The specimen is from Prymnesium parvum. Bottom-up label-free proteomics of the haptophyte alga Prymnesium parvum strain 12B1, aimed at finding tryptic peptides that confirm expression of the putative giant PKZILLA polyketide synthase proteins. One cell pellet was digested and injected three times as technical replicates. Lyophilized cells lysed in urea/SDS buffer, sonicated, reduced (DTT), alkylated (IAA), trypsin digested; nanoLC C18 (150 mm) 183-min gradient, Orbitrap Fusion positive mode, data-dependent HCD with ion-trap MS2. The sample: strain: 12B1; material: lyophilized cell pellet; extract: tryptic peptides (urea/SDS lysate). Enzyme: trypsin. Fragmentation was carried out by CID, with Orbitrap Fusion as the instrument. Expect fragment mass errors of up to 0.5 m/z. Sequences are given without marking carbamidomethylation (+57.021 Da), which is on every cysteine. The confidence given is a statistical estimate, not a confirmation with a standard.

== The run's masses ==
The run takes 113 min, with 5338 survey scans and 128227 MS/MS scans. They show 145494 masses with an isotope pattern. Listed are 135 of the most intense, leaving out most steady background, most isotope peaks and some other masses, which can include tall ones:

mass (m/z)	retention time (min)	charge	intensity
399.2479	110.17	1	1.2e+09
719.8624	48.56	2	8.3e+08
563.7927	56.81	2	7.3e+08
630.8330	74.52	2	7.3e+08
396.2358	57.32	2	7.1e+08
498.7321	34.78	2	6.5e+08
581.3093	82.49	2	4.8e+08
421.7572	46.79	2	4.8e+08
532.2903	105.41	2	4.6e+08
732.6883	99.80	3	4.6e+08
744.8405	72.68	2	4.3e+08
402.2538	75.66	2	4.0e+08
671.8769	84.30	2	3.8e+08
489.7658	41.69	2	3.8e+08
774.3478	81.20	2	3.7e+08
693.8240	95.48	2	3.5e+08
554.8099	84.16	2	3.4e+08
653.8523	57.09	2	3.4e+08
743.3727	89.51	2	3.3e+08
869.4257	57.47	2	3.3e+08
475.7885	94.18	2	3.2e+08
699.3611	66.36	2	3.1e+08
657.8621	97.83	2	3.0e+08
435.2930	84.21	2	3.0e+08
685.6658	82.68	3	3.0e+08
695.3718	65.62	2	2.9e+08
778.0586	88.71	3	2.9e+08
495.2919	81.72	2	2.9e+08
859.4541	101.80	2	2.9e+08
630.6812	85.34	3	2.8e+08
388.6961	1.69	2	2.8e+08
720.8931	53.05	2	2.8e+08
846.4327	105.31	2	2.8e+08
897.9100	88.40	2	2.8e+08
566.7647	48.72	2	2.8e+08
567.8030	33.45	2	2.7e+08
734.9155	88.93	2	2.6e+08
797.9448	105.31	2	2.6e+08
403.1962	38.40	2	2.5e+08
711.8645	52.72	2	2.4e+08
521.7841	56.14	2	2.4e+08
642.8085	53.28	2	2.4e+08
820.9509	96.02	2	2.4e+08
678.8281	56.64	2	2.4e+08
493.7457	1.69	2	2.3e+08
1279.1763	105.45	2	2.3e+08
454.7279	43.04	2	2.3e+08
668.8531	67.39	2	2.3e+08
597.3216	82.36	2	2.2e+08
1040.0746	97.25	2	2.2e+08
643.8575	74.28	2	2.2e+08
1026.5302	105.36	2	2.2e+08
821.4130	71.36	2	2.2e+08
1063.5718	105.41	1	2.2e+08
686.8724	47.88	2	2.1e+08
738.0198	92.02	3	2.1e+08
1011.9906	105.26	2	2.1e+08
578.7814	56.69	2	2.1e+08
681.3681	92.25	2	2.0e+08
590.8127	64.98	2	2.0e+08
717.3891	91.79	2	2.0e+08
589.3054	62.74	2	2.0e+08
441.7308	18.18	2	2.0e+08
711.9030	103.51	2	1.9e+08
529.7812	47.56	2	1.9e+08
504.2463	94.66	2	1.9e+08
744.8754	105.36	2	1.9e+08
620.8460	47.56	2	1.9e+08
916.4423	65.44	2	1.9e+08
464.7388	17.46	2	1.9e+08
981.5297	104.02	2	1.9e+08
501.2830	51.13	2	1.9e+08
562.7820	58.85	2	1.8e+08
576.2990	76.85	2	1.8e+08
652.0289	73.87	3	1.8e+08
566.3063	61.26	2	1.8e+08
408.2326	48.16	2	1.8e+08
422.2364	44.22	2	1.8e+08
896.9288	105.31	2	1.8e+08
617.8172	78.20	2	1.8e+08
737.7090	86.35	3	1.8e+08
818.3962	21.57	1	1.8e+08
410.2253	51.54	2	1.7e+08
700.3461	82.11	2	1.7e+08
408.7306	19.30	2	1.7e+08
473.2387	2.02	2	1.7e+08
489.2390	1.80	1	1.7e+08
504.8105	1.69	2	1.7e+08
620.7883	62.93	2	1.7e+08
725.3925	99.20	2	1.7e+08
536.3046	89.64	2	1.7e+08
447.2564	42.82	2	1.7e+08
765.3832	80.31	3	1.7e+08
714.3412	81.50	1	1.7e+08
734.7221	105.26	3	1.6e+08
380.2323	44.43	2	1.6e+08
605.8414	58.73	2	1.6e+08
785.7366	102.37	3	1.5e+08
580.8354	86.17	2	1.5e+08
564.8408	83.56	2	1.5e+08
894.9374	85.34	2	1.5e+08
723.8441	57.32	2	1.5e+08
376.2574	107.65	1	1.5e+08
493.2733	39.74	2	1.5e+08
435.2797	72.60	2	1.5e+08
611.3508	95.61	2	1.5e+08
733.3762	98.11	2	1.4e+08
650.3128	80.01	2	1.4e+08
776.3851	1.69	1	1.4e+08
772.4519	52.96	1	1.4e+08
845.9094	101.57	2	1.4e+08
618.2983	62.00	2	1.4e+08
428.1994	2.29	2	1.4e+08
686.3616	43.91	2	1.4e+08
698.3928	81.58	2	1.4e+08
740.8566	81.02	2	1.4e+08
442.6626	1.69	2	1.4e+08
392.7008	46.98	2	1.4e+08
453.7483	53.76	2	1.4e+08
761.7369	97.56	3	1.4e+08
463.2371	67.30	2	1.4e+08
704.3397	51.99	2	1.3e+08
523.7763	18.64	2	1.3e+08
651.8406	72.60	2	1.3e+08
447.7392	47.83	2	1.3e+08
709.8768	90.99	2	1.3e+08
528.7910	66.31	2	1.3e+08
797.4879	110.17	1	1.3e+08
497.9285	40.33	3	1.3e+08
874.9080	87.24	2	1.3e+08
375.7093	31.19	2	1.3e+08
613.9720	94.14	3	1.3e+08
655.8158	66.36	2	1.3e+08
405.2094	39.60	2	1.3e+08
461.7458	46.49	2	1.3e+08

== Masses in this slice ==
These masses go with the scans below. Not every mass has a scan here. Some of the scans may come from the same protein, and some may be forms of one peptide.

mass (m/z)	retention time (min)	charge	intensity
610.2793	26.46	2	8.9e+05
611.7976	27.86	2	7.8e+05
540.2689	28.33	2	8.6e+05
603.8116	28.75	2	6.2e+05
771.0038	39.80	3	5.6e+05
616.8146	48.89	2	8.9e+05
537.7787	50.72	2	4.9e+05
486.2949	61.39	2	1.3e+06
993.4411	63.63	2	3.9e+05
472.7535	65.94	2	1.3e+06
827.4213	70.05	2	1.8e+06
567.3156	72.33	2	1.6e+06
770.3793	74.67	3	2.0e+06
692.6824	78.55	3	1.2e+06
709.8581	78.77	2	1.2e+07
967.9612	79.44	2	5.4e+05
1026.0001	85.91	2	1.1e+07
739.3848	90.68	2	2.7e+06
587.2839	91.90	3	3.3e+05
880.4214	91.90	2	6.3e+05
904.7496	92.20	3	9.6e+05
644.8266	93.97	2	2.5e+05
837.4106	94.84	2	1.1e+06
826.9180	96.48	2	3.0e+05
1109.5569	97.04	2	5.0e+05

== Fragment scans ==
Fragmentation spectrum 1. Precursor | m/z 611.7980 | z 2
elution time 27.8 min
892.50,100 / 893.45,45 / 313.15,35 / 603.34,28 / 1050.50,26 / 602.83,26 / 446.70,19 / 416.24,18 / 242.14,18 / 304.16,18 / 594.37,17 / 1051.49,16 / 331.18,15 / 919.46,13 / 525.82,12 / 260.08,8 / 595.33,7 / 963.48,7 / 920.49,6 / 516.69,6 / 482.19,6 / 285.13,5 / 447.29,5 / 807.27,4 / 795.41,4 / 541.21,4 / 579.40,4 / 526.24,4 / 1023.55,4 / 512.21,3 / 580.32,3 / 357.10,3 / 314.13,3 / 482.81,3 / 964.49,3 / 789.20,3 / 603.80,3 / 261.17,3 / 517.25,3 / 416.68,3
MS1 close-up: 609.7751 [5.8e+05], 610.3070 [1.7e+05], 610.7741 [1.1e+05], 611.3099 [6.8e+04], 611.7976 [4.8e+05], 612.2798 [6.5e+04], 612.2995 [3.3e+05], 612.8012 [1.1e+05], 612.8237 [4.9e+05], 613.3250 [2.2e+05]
Likeliest peptide: TASAPDTYPATK (confidence 99%)
From: TLDc domain-containing protein (AB1Y20_011756, A0AB34II52)
Peak annotations: y8+ = 892.50, y8+ 13C = 893.45, b4-H2O+ = 313.15, y10+ = 1050.50, parent-H2O++ = 602.83, y8++ = 446.70, y4+ = 416.24, b3-H2O+ = 242.14, y10+ 13C = 1051.49, b4+ = 331.18, y10++ = 525.82, b3+ = 260.08, y9+ = 963.48, y9++ = 482.19, b8+ = 807.27, y7+ = 795.41, y5+ = 579.40, y9+ 13C = 964.49

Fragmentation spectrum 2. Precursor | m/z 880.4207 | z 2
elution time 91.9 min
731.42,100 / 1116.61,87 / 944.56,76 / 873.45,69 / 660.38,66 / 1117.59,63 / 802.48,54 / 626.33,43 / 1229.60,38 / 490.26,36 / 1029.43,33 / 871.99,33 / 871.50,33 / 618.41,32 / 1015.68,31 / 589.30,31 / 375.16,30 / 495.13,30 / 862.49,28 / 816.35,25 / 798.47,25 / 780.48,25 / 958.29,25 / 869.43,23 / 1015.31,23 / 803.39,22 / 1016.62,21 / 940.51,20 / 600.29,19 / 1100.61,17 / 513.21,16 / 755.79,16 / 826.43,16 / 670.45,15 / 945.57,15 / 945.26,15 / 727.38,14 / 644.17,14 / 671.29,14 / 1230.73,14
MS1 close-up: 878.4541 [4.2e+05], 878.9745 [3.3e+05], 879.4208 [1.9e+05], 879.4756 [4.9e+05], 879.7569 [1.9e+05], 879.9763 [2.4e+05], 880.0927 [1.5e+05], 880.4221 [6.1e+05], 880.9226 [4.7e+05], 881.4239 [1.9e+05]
Likeliest peptide: EGEGSAITAAAAAAVDEAR (confidence 99%)
From: CRAL-TRIO domain-containing protein (AB1Y20_004020, A0AB34J8N9)
Peak annotations: y7+ = 731.42, y12+ = 1116.61, y10+ = 944.56, y9+ = 873.45, y6+ = 660.38, y12+ 13C = 1117.59, y8+ = 802.48, b7-H2O+ = 626.33, y13+ = 1229.60, y4+ = 490.26, b12+ = 1029.43, parent-H2O++ = 871.50, y11+ = 1015.68, y5+ = 589.30, y3+ = 375.16, b9+ = 816.35, b9-H2O+ = 798.47, b11+ = 958.29, b10-H2O+ = 869.43, y8+ 13C = 803.39, y11+ 13C = 1016.62, b11-H2O+ = 940.51, b13+ = 1100.61, b6-H2O+ = 513.21, b8-H2O+ = 727.38, b7+ = 644.17, y13+ 13C = 1230.73

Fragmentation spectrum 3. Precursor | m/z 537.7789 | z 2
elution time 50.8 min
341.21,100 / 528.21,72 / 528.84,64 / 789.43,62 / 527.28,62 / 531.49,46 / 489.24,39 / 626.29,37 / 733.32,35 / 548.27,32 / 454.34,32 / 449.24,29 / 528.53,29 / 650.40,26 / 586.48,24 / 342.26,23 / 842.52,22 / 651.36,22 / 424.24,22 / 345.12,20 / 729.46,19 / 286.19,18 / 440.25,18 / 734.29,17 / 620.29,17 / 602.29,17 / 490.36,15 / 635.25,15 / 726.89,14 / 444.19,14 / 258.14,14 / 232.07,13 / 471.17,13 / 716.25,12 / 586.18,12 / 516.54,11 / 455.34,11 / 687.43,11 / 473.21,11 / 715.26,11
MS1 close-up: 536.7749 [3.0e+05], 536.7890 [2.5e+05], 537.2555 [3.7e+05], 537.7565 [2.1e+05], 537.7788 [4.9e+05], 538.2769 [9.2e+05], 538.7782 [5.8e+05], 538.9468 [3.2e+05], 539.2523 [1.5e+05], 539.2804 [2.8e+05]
Likeliest peptide: DGIYVSPAPR (confidence 90%)
From: Uncharacterized protein (AB1Y20_014448, A0AB34IGT1)
Peak annotations: parent-H2O++ = 528.84, y7+ = 789.43, y5+ = 527.28, y6+ = 626.29, b5+ = 548.27, b4+ = 449.24, b3+ = 286.19, y4+ = 440.25, b6+ = 635.25, a3+ = 258.14

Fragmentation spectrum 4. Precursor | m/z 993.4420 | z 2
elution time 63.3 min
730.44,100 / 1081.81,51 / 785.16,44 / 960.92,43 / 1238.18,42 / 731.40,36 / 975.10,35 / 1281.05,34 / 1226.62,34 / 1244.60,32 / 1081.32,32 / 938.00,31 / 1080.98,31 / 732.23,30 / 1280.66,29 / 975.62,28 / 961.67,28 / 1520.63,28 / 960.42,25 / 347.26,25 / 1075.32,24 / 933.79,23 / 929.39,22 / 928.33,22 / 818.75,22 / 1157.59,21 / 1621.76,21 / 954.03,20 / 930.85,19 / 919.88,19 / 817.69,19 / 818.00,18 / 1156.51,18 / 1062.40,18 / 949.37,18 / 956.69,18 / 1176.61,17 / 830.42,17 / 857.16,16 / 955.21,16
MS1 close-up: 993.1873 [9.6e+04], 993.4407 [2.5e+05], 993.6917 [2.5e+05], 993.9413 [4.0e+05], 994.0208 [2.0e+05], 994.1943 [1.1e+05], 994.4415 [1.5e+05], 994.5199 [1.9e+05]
Likeliest peptide: not identified

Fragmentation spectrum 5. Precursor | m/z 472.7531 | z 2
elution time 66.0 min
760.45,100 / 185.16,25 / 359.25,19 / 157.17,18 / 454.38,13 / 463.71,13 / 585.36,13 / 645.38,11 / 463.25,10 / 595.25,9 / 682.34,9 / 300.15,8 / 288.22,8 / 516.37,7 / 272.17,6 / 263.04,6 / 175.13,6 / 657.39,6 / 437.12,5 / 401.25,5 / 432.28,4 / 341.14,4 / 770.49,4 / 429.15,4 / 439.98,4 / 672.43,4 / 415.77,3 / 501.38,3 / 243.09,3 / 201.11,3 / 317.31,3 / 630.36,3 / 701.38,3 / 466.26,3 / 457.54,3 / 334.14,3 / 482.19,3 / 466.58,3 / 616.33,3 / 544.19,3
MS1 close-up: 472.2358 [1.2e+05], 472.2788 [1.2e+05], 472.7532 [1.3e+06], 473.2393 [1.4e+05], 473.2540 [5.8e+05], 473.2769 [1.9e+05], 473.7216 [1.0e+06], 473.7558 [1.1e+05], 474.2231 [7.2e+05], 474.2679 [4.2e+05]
Likeliest peptide: ALDEDILR (confidence 99%)
From: Vps53 N-terminal domain-containing protein (AB1Y20_009447, A0AB34K1H0)
Peak annotations: y6+ = 760.45, b2+ = 185.16, a2+ or y1-H2O+ = 157.17, parent-H2O++ = 463.71, y5+ = 645.38, b3+ = 300.15, y2+ = 288.22, y4+ = 516.37, a3+ = 272.17, y1+ = 175.13, b6+ = 657.39, b7+ = 770.49, b4+ = 429.15, b5+ = 544.19

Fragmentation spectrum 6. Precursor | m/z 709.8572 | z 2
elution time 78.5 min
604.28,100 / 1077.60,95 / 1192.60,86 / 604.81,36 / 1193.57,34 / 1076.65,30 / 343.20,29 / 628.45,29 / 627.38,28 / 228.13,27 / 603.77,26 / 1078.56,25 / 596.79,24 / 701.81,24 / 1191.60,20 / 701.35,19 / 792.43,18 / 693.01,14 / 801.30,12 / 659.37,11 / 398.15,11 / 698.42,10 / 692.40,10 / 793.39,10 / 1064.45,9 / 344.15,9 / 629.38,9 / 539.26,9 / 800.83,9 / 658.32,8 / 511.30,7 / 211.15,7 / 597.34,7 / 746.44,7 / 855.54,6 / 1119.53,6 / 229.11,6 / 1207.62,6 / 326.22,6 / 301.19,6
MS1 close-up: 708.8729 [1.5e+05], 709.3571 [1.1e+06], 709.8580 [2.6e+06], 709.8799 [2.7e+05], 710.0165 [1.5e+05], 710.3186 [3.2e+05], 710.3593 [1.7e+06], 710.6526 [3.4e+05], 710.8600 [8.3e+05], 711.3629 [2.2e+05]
Likeliest peptide: NIDPSTYDLVGPK (confidence 90%)
From: Uncharacterized protein (AB1Y20_013876, A0AB34IHR0)
Peak annotations: y10+ = 1076.65, b3+ = 343.20, y6+ = 628.45, b2+ = 228.13, y11+ = 1191.60, y6+ 13C = 629.38, b2-NH3+ = 211.15, b3-NH3+ = 326.22, y3+ = 301.19

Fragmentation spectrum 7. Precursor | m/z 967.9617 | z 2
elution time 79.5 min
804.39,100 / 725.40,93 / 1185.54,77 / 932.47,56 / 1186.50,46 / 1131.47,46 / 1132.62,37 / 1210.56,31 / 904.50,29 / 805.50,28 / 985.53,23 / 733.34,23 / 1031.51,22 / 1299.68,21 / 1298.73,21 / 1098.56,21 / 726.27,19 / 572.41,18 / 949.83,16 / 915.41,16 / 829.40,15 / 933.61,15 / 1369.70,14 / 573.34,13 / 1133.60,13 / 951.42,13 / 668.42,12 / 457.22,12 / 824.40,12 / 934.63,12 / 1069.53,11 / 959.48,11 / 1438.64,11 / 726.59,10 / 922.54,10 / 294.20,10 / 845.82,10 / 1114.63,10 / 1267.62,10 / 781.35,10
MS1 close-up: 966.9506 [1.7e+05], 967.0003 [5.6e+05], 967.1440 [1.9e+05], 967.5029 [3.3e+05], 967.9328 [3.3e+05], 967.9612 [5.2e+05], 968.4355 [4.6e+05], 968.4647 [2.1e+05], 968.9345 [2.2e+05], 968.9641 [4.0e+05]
Likeliest peptide: MLAAETWTVQPSGTADTR (confidence 90%)
From: Vps53 N-terminal domain-containing protein (AB1Y20_009447, A0AB34K1H0)
Peak annotations: y8+ = 804.39, y9+ = 932.47, b10+ = 1131.47, y11+ = 1132.62, b11-H2O+ = 1210.56, b8+ = 904.50, y8+ 13C = 805.50, b9-H2O+ = 985.53, y10+ = 1031.51, y9-NH3+ = 915.41, y9+ 13C = 933.61, y11+ 13C = 1133.60, y16++ = 845.82, b10-NH3+ or y11-H2O+ = 1114.63

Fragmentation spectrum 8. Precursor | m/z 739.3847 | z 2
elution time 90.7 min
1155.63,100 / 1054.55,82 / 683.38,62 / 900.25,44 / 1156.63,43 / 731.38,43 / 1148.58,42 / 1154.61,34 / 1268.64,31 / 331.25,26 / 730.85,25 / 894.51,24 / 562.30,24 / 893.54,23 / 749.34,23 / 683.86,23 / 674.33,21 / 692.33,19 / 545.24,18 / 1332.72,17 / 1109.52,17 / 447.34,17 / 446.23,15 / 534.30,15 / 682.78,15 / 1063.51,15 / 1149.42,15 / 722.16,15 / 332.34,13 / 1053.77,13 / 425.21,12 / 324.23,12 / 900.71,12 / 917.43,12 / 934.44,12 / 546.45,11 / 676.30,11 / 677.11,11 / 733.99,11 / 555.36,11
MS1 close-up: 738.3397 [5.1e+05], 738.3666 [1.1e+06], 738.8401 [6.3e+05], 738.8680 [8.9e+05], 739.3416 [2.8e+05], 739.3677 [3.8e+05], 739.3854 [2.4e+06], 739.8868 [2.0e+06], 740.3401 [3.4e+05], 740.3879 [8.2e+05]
Likeliest peptide: LPITCSNFVDLAK (confidence 99%)
From: Peptidyl-prolyl cis-trans isomerase (AB1Y20_016250, A0AB34IET4)
Peak annotations: y10+ = 1154.61, y3+ = 331.25, y8+ = 893.54, y6+ = 692.33, y5+ = 545.24, y8++ = 447.34, y4+ = 446.23, y12++ = 682.78, b4+ = 425.21, b3+ = 324.23

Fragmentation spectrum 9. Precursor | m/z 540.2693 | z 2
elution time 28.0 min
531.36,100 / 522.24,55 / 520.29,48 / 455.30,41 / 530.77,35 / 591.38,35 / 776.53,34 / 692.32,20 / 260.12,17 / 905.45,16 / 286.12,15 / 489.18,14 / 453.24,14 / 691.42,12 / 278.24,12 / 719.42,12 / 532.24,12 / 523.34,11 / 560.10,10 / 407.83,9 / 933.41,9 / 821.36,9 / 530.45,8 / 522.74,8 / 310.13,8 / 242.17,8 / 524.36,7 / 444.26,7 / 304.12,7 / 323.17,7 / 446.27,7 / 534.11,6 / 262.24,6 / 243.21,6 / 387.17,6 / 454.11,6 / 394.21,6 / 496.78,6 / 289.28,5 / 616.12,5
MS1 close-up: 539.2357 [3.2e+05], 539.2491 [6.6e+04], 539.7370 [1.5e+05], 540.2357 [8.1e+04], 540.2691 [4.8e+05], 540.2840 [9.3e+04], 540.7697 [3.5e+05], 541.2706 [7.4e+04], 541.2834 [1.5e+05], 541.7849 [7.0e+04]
Likeliest peptide: SSEGQAPLYK (confidence 99%)
From: Uncharacterized protein (AB1Y20_007191, A0AB34ITT5)
Peak annotations: parent-H2O++ = 531.36, y4+ = 520.29, y5+ = 591.38, y7+ = 776.53, y8+ = 905.45, b3-H2O+ = 286.12, b5+ = 489.18, y8++ = 453.24, y6+ = 719.42, b6+ = 560.10, b9+ = 933.41, y2+ = 310.13, y8-H2O++ = 444.26, b3+ = 304.12, y9++ = 496.78

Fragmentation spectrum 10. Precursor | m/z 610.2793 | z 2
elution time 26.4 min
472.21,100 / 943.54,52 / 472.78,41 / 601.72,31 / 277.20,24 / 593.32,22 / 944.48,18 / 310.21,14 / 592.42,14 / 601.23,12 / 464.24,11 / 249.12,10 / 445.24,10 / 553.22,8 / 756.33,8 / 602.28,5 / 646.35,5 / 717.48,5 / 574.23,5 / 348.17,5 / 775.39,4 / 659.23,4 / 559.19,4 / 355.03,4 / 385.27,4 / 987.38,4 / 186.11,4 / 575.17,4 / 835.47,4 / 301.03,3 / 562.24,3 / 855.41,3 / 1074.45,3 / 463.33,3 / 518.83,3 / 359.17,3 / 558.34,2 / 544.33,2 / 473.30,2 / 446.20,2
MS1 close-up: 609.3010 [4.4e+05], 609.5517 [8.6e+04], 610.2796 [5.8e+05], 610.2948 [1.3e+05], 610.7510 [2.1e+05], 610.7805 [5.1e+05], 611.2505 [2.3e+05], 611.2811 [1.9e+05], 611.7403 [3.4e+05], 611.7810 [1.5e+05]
Likeliest peptide: FEPEASNPSNK (confidence 99%)
From: Uncharacterized protein (AB1Y20_014448, A0AB34IGT1)
Peak annotations: y9++ = 472.21, y9+ = 943.54, parent-H2O++ = 601.72, b2+ = 277.20, y9+ 13C = 944.48, a2+ = 249.12, y4+ = 445.24, y6+ = 646.35, y7+ = 717.48, b5+ = 574.23, y3+ = 348.17, b7+ = 775.39, y5+ = 559.19, b8-NH3+ = 855.41, y9-H2O++ = 463.33, y7++ = 359.17, y4+ 13C = 446.20

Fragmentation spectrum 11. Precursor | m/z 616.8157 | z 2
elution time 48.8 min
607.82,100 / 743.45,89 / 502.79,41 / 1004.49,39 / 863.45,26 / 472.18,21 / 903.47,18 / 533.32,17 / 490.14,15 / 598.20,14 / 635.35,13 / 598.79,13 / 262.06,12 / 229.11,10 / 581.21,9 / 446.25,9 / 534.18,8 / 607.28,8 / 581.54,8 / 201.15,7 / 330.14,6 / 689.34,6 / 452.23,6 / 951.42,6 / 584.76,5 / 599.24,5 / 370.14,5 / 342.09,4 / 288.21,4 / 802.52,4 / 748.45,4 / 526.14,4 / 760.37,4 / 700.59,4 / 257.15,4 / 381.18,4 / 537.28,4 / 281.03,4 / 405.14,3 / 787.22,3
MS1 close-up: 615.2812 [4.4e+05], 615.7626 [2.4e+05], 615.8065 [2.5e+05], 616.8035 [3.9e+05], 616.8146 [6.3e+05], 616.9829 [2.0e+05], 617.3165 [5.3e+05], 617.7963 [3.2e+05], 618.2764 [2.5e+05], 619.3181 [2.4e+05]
Likeliest peptide: VETCPISGTIR (confidence 99%)
From: p-aminobenzoic acid synthase (AB1Y20_006223, A0AB34J4L0)
Peak annotations: parent-H2O++ = 607.82, y7+ = 743.45, y9++ = 502.79, y9+ = 1004.49, b4-H2O+ = 472.18, y8+ = 903.47, y5+ = 533.32, b4+ = 490.14, b2+ = 229.11, y4+ = 446.25, a2+ = 201.15, b3+ = 330.14, y8++ = 452.23, y2+ = 288.21, b7+ = 787.22

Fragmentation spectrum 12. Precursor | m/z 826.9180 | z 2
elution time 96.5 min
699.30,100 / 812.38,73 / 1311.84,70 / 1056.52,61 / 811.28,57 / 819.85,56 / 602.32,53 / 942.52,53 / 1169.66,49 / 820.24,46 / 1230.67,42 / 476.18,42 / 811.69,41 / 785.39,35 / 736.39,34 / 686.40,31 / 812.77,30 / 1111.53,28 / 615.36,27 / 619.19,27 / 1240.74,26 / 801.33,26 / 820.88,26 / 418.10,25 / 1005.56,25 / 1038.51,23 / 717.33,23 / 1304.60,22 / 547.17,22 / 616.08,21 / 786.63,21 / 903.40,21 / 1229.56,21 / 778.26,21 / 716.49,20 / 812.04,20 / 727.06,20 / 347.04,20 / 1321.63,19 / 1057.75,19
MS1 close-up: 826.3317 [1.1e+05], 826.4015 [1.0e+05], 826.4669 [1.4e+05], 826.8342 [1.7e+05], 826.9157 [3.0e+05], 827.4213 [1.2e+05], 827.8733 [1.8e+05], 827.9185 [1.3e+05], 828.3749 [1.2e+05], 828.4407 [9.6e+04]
Likeliest peptide: unknown

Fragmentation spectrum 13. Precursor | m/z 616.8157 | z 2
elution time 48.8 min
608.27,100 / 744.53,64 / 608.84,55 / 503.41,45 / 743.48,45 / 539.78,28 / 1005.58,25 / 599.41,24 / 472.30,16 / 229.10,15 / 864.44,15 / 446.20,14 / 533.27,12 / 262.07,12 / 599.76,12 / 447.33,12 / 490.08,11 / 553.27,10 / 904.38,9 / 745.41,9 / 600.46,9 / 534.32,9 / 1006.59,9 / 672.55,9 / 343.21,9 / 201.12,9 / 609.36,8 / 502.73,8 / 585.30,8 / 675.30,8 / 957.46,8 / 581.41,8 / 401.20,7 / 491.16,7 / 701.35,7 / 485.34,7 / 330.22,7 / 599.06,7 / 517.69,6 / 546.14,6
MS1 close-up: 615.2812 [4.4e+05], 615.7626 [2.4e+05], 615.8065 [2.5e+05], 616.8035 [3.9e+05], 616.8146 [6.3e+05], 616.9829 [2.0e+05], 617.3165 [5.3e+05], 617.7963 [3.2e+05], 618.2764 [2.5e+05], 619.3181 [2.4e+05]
The same precursor as scan 11 and at about the same time. Shared peaks include scan 11's b2+, b3+, b4+, y4+, y5+, y7+ and y9++.
Likeliest peptide: VETCPISGTIR (confidence 99%)
From: p-aminobenzoic acid synthase (AB1Y20_006223, A0AB34J4L0)
Peak annotations: parent-H2O++ = 608.27, y7+ = 743.48, b4-H2O+ = 472.30, b2+ = 229.10, y4+ = 446.20, y5+ = 533.27, b4+ = 490.08, a2+ = 201.12, y9++ = 502.73, b3+ = 330.22

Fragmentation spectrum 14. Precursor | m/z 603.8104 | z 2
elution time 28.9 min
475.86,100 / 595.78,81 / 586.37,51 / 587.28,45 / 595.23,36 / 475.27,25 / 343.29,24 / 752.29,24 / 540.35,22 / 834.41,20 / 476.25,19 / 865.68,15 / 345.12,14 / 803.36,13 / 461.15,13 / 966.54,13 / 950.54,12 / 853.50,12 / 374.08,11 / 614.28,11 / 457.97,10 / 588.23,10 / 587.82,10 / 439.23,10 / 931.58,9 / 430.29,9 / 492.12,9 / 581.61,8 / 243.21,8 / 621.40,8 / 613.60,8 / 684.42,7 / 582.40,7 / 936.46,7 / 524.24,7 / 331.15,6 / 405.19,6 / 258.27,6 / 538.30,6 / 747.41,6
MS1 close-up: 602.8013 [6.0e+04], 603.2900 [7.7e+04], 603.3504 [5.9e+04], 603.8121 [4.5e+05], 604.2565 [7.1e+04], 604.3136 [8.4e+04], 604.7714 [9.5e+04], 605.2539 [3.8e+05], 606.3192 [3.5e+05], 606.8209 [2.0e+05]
Likeliest peptide: unknown

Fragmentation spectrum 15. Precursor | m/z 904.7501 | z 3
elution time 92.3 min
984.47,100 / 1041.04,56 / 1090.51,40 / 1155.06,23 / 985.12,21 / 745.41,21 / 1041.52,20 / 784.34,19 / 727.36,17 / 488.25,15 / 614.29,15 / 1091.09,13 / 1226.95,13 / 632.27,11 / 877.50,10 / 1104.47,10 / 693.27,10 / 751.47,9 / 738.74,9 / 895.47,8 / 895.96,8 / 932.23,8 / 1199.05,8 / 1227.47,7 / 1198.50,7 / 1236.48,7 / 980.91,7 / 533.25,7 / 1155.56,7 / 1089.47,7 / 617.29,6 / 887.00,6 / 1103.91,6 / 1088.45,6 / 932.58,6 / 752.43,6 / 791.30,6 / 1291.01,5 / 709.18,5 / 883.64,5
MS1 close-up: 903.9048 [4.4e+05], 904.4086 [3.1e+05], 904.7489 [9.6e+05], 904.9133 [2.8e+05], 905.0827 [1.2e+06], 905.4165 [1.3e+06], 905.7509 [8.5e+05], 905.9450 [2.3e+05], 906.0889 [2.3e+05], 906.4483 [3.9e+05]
Likeliest peptide: MGAGSEVLPDETVISDVM[Oxidation]GDRFENK (confidence 90%)
From: Uncharacterized protein (AB1Y20_013876, A0AB34IHR0)
Peak annotations: y17++ = 984.47, y18++ = 1041.04, y19++ = 1090.51, y20++ = 1155.06, b8+ = 745.41, b8-H2O+ or y19+++ = 727.36, b7+ = 632.27, y5+ = 693.27, y22++ = 1227.47, y21++ = 1198.50, b6+ = 533.25, b21++ = 1088.45, y6-NH3+ = 791.30, y24++ = 1291.01

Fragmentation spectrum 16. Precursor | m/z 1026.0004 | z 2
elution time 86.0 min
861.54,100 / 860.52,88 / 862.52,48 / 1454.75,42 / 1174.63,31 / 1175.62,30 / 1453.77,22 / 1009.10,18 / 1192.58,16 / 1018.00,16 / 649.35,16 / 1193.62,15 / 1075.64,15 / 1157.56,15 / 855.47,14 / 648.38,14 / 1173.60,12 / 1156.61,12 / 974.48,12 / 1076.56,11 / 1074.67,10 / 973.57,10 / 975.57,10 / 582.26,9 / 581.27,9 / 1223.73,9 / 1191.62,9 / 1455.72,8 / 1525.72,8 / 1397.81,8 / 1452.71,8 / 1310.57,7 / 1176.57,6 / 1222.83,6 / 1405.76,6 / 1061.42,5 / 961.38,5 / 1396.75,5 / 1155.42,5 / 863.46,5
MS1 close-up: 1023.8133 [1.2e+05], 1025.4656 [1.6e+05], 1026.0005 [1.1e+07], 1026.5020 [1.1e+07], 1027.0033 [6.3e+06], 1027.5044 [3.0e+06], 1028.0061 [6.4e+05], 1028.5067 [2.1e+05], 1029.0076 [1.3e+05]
Likeliest peptide: AGTGGPSAGSSFTLPDGTTITR (confidence 60%)
From: Peptidyl-prolyl cis-trans isomerase (AB1Y20_016250, A0AB34IET4), if the peptide is right
Peak annotations: y8+ = 860.52, y6+ = 648.38, b14-H2O+ = 1173.60, y10+ = 1074.67, y9+ = 973.57, b8-H2O+ = 581.27, b14+ = 1191.62, y14+ = 1452.71, b13-NH3+ = 1061.42

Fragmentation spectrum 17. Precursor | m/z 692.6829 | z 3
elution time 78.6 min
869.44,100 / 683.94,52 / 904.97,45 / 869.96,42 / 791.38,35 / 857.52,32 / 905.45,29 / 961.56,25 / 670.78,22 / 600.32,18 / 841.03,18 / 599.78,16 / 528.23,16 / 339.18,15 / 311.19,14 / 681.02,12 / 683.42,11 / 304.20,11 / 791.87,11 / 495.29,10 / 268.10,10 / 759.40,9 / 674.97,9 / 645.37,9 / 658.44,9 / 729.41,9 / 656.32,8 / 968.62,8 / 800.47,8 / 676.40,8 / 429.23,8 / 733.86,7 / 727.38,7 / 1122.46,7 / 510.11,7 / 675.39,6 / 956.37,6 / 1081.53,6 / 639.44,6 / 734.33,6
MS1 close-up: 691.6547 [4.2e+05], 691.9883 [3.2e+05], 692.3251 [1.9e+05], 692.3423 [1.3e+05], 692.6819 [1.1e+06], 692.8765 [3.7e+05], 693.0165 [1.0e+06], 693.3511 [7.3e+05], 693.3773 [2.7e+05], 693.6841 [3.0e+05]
Likeliest peptide: GPLAGVDDLTQLHNPQSSAR (confidence 90%)
From: CRAL-TRIO domain-containing protein (AB1Y20_004020, A0AB34J8N9)
Peak annotations: y16++ = 869.44, y17++ = 904.97, y14++ = 791.38, y18++ = 961.56, y15++ = 841.03, y14+++ = 528.23, b4+ = 339.18, a4+ = 311.19, b6+ = 495.29, b3+ = 268.10, y7+ = 759.40, y6+ = 645.37, y12++ = 676.40, y13++ = 733.86

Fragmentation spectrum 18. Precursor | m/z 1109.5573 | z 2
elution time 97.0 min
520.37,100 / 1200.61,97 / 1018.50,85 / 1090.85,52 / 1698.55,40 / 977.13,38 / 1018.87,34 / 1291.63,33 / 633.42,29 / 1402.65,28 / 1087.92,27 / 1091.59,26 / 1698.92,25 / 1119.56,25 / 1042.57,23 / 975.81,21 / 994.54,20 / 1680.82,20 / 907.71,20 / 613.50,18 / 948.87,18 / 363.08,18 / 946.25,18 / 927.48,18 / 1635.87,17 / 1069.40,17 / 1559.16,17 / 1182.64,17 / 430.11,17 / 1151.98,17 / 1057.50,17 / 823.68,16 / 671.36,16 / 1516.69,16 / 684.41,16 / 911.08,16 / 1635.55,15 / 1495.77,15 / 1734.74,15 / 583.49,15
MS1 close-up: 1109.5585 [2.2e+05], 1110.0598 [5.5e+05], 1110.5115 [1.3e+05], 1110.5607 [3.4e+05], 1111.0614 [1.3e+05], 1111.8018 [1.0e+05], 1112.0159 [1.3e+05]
Likeliest peptide: LASLVVTDQGDTPCQLPTFR (confidence 90%)
From: Uncharacterized protein (AB1Y20_014448, A0AB34IGT1)
Peak annotations: y4+ = 520.37, b12+ = 1200.61, y8+ = 1018.50, b16+ = 1698.55, y11+ = 1291.63, y5+ = 633.42, y12-NH3+ = 1402.65, y9+ = 1119.56, b16-H2O+ = 1680.82, b9+ = 927.48, y14+ = 1635.87, b12-H2O+ = 1182.64, y13-H2O+ = 1516.69, b7+ = 684.41, y15+ = 1734.74, b6+ = 583.49

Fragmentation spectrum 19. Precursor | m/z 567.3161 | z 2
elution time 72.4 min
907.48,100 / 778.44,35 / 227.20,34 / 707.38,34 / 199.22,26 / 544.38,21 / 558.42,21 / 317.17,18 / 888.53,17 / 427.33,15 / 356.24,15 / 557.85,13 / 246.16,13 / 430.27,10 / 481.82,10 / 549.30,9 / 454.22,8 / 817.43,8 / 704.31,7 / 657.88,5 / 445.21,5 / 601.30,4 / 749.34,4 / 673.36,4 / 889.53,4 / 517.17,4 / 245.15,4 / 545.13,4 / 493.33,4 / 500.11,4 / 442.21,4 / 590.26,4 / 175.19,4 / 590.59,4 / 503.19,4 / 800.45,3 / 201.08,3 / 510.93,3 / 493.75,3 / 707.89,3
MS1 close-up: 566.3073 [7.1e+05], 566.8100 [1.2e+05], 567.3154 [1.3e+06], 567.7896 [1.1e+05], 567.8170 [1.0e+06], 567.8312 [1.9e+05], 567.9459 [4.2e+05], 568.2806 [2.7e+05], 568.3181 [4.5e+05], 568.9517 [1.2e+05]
Likeliest peptide: LLEAYNLAAR (confidence 99%)
From: Vps53 N-terminal domain-containing protein (AB1Y20_009447, A0AB34K1H0)
Peak annotations: y8+ = 907.48, y7+ = 778.44, b2+ = 227.20, y6+ = 707.38, a2+ = 199.22, y5+ = 544.38, parent-H2O++ = 558.42, y3+ = 317.17, b8+ = 888.53, b4+ = 427.33, b3+ = 356.24, y2+ = 246.16, y4+ = 430.27, y8++ = 454.22, b7+ = 817.43, b6+ = 704.31, b5+ = 590.26, y1+ = 175.19, b7-NH3+ = 800.45, y9++ = 510.93

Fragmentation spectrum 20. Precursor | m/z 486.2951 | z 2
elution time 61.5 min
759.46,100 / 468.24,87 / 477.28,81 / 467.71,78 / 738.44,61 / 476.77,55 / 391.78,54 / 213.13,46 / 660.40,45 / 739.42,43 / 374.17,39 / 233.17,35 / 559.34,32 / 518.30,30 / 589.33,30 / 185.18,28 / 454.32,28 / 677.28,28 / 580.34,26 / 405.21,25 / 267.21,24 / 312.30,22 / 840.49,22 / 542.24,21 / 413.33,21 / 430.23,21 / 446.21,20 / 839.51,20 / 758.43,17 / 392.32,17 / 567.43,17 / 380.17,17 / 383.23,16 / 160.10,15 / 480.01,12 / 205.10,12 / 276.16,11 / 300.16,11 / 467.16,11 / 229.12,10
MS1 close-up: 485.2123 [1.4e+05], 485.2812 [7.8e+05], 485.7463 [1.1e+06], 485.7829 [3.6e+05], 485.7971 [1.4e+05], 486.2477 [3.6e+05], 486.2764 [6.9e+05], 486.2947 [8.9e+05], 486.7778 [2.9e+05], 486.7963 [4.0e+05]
Likeliest peptide: VLVAALETR (confidence 99%)
From: Vps53 N-terminal domain-containing protein (AB1Y20_009447, A0AB34K1H0)
Peak annotations: y7+ = 759.46, parent-H2O++ = 477.28, b2+ = 213.13, y6+ = 660.40, y4+ = 518.30, y5+ = 589.33, a2+ = 185.18, b5+ = 454.32, y3+ = 405.21, b3+ = 312.30, b6+ = 567.43, y7++ = 380.17, b4+ = 383.23, y2+ = 276.16

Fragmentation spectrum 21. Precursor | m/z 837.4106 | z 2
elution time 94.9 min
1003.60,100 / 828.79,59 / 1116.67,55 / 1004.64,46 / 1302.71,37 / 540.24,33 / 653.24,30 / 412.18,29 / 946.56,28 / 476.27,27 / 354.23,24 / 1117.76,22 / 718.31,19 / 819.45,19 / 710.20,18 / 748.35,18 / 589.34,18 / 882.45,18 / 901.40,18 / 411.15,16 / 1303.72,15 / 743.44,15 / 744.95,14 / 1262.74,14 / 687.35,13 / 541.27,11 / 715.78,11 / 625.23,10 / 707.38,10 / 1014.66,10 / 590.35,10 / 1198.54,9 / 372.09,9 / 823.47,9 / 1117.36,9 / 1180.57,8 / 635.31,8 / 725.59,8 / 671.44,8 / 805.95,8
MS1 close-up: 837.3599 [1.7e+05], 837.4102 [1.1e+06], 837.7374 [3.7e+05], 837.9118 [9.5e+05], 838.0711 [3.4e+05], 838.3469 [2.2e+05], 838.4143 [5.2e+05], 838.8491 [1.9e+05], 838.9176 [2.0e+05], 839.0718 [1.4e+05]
Likeliest peptide: EGGQGELGLDELSELK (confidence 99%)
From: Vps53 N-terminal domain-containing protein (AB1Y20_009447, A0AB34K1H0)
Peak annotations: y9+ = 1003.60, parent-H2O++ = 828.79, y10+ = 1116.67, y9+ 13C = 1004.64, y12+ = 1302.71, b6-H2O+ = 540.24, b7-H2O+ = 653.24, b5-NH3+ = 412.18, y8+ = 946.56, y4+ = 476.27, b4-H2O+ = 354.23, y6+ = 718.31, y5+ = 589.34, b5-H2O+ = 411.15, y12+ 13C = 1303.72, b12+ = 1198.54, b4+ = 372.09, b9-H2O+ = 823.47, b12-H2O+ = 1180.57, b7+ = 671.44

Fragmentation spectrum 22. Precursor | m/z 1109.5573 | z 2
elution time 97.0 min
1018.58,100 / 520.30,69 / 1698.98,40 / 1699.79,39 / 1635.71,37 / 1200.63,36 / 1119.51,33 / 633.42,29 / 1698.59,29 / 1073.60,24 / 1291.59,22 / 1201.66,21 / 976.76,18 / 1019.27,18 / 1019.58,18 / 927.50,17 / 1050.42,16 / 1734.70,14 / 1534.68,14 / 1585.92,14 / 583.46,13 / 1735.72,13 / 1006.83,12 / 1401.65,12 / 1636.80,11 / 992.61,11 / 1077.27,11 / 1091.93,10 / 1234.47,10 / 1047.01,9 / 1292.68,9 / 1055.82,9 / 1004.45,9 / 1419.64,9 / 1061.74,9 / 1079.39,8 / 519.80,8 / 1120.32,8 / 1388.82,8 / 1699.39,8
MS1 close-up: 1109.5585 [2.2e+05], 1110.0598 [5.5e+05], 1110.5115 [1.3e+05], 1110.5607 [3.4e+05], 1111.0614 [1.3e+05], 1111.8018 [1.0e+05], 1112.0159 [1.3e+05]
Same precursor as scan 18 and at about the same time. Recurring here: that scan's b16+, y4+, y5+, y8+, y9+, y11+, y14+ and y15+.
Likeliest peptide: LASLVVTDQGDTPCQLPTFR (confidence 99%)
From: Uncharacterized protein (AB1Y20_014448, A0AB34IGT1)
Peak annotations: y8+ = 1018.58, y4+ = 520.30, b16+ = 1698.98, y14+ = 1635.71, b12+ = 1200.63, y9+ = 1119.51, y5+ = 633.42, y11+ = 1291.59, b12+ 13C = 1201.66, b9+ = 927.50, y15+ = 1734.70, y13+ = 1534.68, b6+ = 583.46, y15+ 13C = 1735.72, y12-H2O+ = 1401.65, y14+ 13C = 1636.80, y10+ = 1234.47, y11+ 13C = 1292.68, y12+ = 1419.64, y9+ 13C = 1120.32

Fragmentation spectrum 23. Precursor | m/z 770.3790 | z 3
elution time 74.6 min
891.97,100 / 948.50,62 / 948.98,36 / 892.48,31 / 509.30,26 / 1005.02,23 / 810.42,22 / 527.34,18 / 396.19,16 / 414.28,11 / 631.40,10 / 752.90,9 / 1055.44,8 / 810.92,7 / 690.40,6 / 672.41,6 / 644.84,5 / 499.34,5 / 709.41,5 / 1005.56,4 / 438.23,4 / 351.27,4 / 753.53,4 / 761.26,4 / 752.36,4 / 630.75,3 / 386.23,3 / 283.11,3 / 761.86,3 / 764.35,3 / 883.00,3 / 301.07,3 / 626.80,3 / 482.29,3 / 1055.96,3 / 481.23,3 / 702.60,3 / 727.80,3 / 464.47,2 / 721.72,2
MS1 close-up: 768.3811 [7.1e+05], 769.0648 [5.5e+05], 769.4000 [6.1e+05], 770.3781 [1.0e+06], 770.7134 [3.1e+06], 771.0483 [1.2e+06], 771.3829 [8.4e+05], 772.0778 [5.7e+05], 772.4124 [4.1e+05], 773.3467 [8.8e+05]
Likeliest peptide: AGATLLYDSEPVSEEKETELK (confidence 90%)
From: p-aminobenzoic acid synthase (AB1Y20_006223, A0AB34J4L0)
Peak annotations: y15++ = 891.97, y16++ = 948.50, b9+ = 892.48, b6-H2O+ = 509.30, y17++ = 1005.02, y14++ = 810.42, b6+ = 527.34, b5-H2O+ = 396.19, b5+ = 414.28, y13++ = 752.90, y18++ = 1055.44, b7+ = 690.40, b7-H2O+ = 672.41, y11++ = 644.84, a6+ = 499.34, y12++ = 709.41, y8+ = 1005.56, a5+ = 386.23, b4-H2O+ = 283.11, y15-H2O++ = 883.00

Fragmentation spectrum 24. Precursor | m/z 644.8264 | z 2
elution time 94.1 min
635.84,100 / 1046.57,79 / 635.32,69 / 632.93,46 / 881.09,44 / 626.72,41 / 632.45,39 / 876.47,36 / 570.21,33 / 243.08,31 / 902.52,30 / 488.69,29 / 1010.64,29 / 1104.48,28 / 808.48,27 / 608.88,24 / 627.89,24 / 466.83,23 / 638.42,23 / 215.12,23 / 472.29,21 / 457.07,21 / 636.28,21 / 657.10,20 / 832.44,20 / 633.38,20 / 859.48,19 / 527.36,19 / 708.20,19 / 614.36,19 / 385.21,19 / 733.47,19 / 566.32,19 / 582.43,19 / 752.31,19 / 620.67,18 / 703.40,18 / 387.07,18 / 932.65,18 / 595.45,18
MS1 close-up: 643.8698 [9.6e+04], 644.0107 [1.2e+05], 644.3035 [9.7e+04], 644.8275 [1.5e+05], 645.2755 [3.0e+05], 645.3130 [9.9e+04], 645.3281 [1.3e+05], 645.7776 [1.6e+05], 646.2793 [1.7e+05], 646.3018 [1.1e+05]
Likeliest peptide: IEGLDEWTGLR (confidence 90%)
From: Dynein assembly factor 1, axonemal homolog (AB1Y20_017126, A0AB34I8S5)
Peak annotations: parent-H2O++ = 635.84, y9+ = 1046.57, y5+ = 632.45, y7+ = 876.47, b2+ = 243.08, a2+ = 215.12, y7-NH3+ = 859.48, y5-H2O+ = 614.36, a4+ = 385.21

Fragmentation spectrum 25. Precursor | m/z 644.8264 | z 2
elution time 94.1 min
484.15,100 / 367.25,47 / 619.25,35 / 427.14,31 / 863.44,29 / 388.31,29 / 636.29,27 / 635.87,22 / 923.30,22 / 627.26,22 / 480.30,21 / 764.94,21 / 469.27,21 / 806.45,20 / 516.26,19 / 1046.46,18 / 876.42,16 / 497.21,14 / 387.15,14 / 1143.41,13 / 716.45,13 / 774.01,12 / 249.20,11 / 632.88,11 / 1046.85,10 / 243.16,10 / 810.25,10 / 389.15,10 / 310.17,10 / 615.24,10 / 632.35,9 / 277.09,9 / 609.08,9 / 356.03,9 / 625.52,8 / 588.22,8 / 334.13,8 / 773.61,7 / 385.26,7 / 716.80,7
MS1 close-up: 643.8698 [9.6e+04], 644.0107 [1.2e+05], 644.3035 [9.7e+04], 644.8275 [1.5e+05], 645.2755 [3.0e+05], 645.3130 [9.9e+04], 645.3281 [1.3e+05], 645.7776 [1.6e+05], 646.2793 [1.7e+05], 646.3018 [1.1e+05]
The same precursor as scan 24 and at about the same time. Shared peaks include scan 24's b2+, y5+, y7+ and y9+.
Likeliest peptide: IEGLDEWTGLR (confidence 90%)
From: Dynein assembly factor 1, axonemal homolog (AB1Y20_017126, A0AB34I8S5)
Peak annotations: parent-H2O++ = 635.87, y9+ = 1046.46, y7+ = 876.42, b2+ = 243.16, y5-NH3+ = 615.24, y5+ = 632.35, y10++ = 588.22, a4+ = 385.26

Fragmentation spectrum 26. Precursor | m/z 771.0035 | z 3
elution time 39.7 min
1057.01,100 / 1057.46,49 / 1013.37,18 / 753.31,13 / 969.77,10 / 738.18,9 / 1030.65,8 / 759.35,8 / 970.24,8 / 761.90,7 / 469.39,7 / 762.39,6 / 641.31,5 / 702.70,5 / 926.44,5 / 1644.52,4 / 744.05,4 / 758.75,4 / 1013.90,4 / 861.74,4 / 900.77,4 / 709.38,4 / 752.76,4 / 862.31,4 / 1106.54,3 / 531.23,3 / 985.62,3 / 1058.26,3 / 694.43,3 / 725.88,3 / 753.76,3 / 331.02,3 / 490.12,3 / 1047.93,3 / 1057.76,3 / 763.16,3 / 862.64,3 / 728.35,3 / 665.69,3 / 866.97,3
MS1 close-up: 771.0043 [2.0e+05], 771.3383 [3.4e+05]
Likeliest peptide: VVSSSEDNYSEEEEEEPKPK (confidence 90%)
From: Glycosyltransferase 2-like domain-containing protein (AB1Y20_015540, A0AB34JXH2)
Peak annotations: y18++ = 1057.01, y17++ = 1013.37, y16++ = 969.77, y19+++ = 738.18, y4+ = 469.39, y15++ = 926.44, y14++ = 861.74, y6-H2O+ = 709.38, y19++ = 1106.54, y8+ = 985.62, y18-H2O++ = 1047.93, b13++ = 728.35, y11++ = 665.69

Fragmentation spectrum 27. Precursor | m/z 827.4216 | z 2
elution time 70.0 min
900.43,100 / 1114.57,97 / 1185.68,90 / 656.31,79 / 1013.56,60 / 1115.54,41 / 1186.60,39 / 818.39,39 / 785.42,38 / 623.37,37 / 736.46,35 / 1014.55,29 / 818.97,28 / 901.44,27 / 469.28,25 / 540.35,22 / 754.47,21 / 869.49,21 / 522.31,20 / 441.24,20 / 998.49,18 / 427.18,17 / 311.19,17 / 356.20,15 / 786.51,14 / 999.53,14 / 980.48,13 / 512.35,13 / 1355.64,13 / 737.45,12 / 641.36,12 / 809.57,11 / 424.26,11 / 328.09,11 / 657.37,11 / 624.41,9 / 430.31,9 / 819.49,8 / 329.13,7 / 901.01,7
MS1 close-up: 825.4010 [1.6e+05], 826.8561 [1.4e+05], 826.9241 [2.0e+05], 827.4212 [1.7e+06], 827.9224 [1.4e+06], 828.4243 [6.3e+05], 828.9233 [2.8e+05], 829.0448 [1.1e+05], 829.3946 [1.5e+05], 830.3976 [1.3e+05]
Likeliest peptide: IGGAGLATIDEPETGPR (confidence 99%)
From: TLDc domain-containing protein (AB1Y20_011756, A0AB34II52)
Peak annotations: y8+ = 900.43, y10+ = 1114.57, y11+ = 1185.68, y6+ = 656.31, y9+ = 1013.56, y10+ 13C = 1115.54, y11+ 13C = 1186.60, parent-H2O++ = 818.39, y7+ = 785.42, b8-H2O+ = 623.37, b9-H2O+ = 736.46, y9+ 13C = 1014.55, b6+ = 469.28, b7+ = 540.35, b9+ = 754.47, b10+ = 869.49, b7-H2O+ = 522.31, a6+ = 441.24, b11+ = 998.49, y3-H2O+ = 311.19, b5+ = 356.20, y7+ 13C = 786.51, b11+ 13C = 999.53, b11-H2O+ = 980.48, a7+ = 512.35, y13+ = 1355.64, b9-H2O+ 13C = 737.45, b8+ = 641.36, y6+ 13C = 657.37, b8-H2O+ 13C = 624.41, y4+ = 430.31

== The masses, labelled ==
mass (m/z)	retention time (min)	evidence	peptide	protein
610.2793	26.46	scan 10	FEPEASNPSNK	Uncharacterized protein (A0AB34IGT1)
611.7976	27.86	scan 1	TASAPDTYPATK	TLDc domain-containing protein (A0AB34II52)
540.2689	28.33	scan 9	SSEGQAPLYK	Uncharacterized protein (A0AB34ITT5)
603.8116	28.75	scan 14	unknown	-
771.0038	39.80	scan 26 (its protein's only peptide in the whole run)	VVSSSEDNYSEEEEEEPKPK	Glycosyltransferase 2-like domain-containing protein (A0AB34JXH2) (rests on one peptide)
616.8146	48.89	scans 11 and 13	VETCPISGTIR	p-aminobenzoic acid synthase (A0AB34J4L0)
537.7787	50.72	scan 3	DGIYVSPAPR	Uncharacterized protein (A0AB34IGT1)
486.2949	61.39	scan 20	VLVAALETR	Vps53 N-terminal domain-containing protein (A0AB34K1H0)
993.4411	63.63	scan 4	unknown	-
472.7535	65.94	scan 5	ALDEDILR	Vps53 N-terminal domain-containing protein (A0AB34K1H0)
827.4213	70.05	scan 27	IGGAGLATIDEPETGPR	TLDc domain-containing protein (A0AB34II52)
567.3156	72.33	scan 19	LLEAYNLAAR	Vps53 N-terminal domain-containing protein (A0AB34K1H0)
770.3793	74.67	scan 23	AGATLLYDSEPVSEEKETELK	p-aminobenzoic acid synthase (A0AB34J4L0)
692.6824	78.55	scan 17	GPLAGVDDLTQLHNPQSSAR	CRAL-TRIO domain-containing protein (A0AB34J8N9)
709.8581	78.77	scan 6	NIDPSTYDLVGPK	Uncharacterized protein (A0AB34IHR0)
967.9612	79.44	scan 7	MLAAETWTVQPSGTADTR	Vps53 N-terminal domain-containing protein (A0AB34K1H0)
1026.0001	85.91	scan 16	AGTGGPSAGSSFTLPDGTTITR (uncertain)	Peptidyl-prolyl cis-trans isomerase (A0AB34IET4), if the peptide is right
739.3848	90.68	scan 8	LPITCSNFVDLAK	Peptidyl-prolyl cis-trans isomerase (A0AB34IET4)
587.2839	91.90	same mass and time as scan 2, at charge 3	EGEGSAITAAAAAAVDEAR	CRAL-TRIO domain-containing protein (A0AB34J8N9)
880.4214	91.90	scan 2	EGEGSAITAAAAAAVDEAR	CRAL-TRIO domain-containing protein (A0AB34J8N9)
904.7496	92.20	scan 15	MGAGSEVLPDETVISDVM[Oxidation]GDRFENK	Uncharacterized protein (A0AB34IHR0)
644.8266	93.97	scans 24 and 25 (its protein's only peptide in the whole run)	IEGLDEWTGLR	Dynein assembly factor 1, axonemal homolog (A0AB34I8S5) (rests on one peptide)
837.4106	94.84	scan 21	EGGQGELGLDELSELK	Vps53 N-terminal domain-containing protein (A0AB34K1H0)
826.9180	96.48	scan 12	unknown	-
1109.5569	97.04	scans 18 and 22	LASLVVTDQGDTPCQLPTFR	Uncharacterized protein (A0AB34IGT1)

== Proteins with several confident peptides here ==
- Scans 1 and 27: 2 peptides of TLDc domain-containing protein (AB1Y20_011756, A0AB34II52). These scans cover residues 86-97 and 205-221 of its 296 residues.
- Scans 2 and 17: 2 peptides of CRAL-TRIO domain-containing protein (AB1Y20_004020, A0AB34J8N9). These scans cover residues 95-113 and 275-294 of its 306 residues.
- Scans 3, 10, 18 and 22: 3 peptides of Uncharacterized protein (AB1Y20_014448, A0AB34IGT1). These scans cover residues 287-296, 339-358 and 2216-2226 of its 3692 residues.
- Scans 5, 7, 19, 20 and 21: 5 peptides of Vps53 N-terminal domain-containing protein (AB1Y20_009447, A0AB34K1H0). These scans cover residues 5-20, 76-83, 424-441, 567-575 and 742-751 of its 764 residues.
- Scans 6 and 15: 2 peptides of Uncharacterized protein (AB1Y20_013876, A0AB34IHR0). These scans cover residues 57-69 and 74-98 of its 148 residues.
- Scans 11, 13 and 23: 2 peptides of p-aminobenzoic acid synthase (AB1Y20_006223, A0AB34J4L0). These scans cover residues 362-372 and 517-537 of its 759 residues.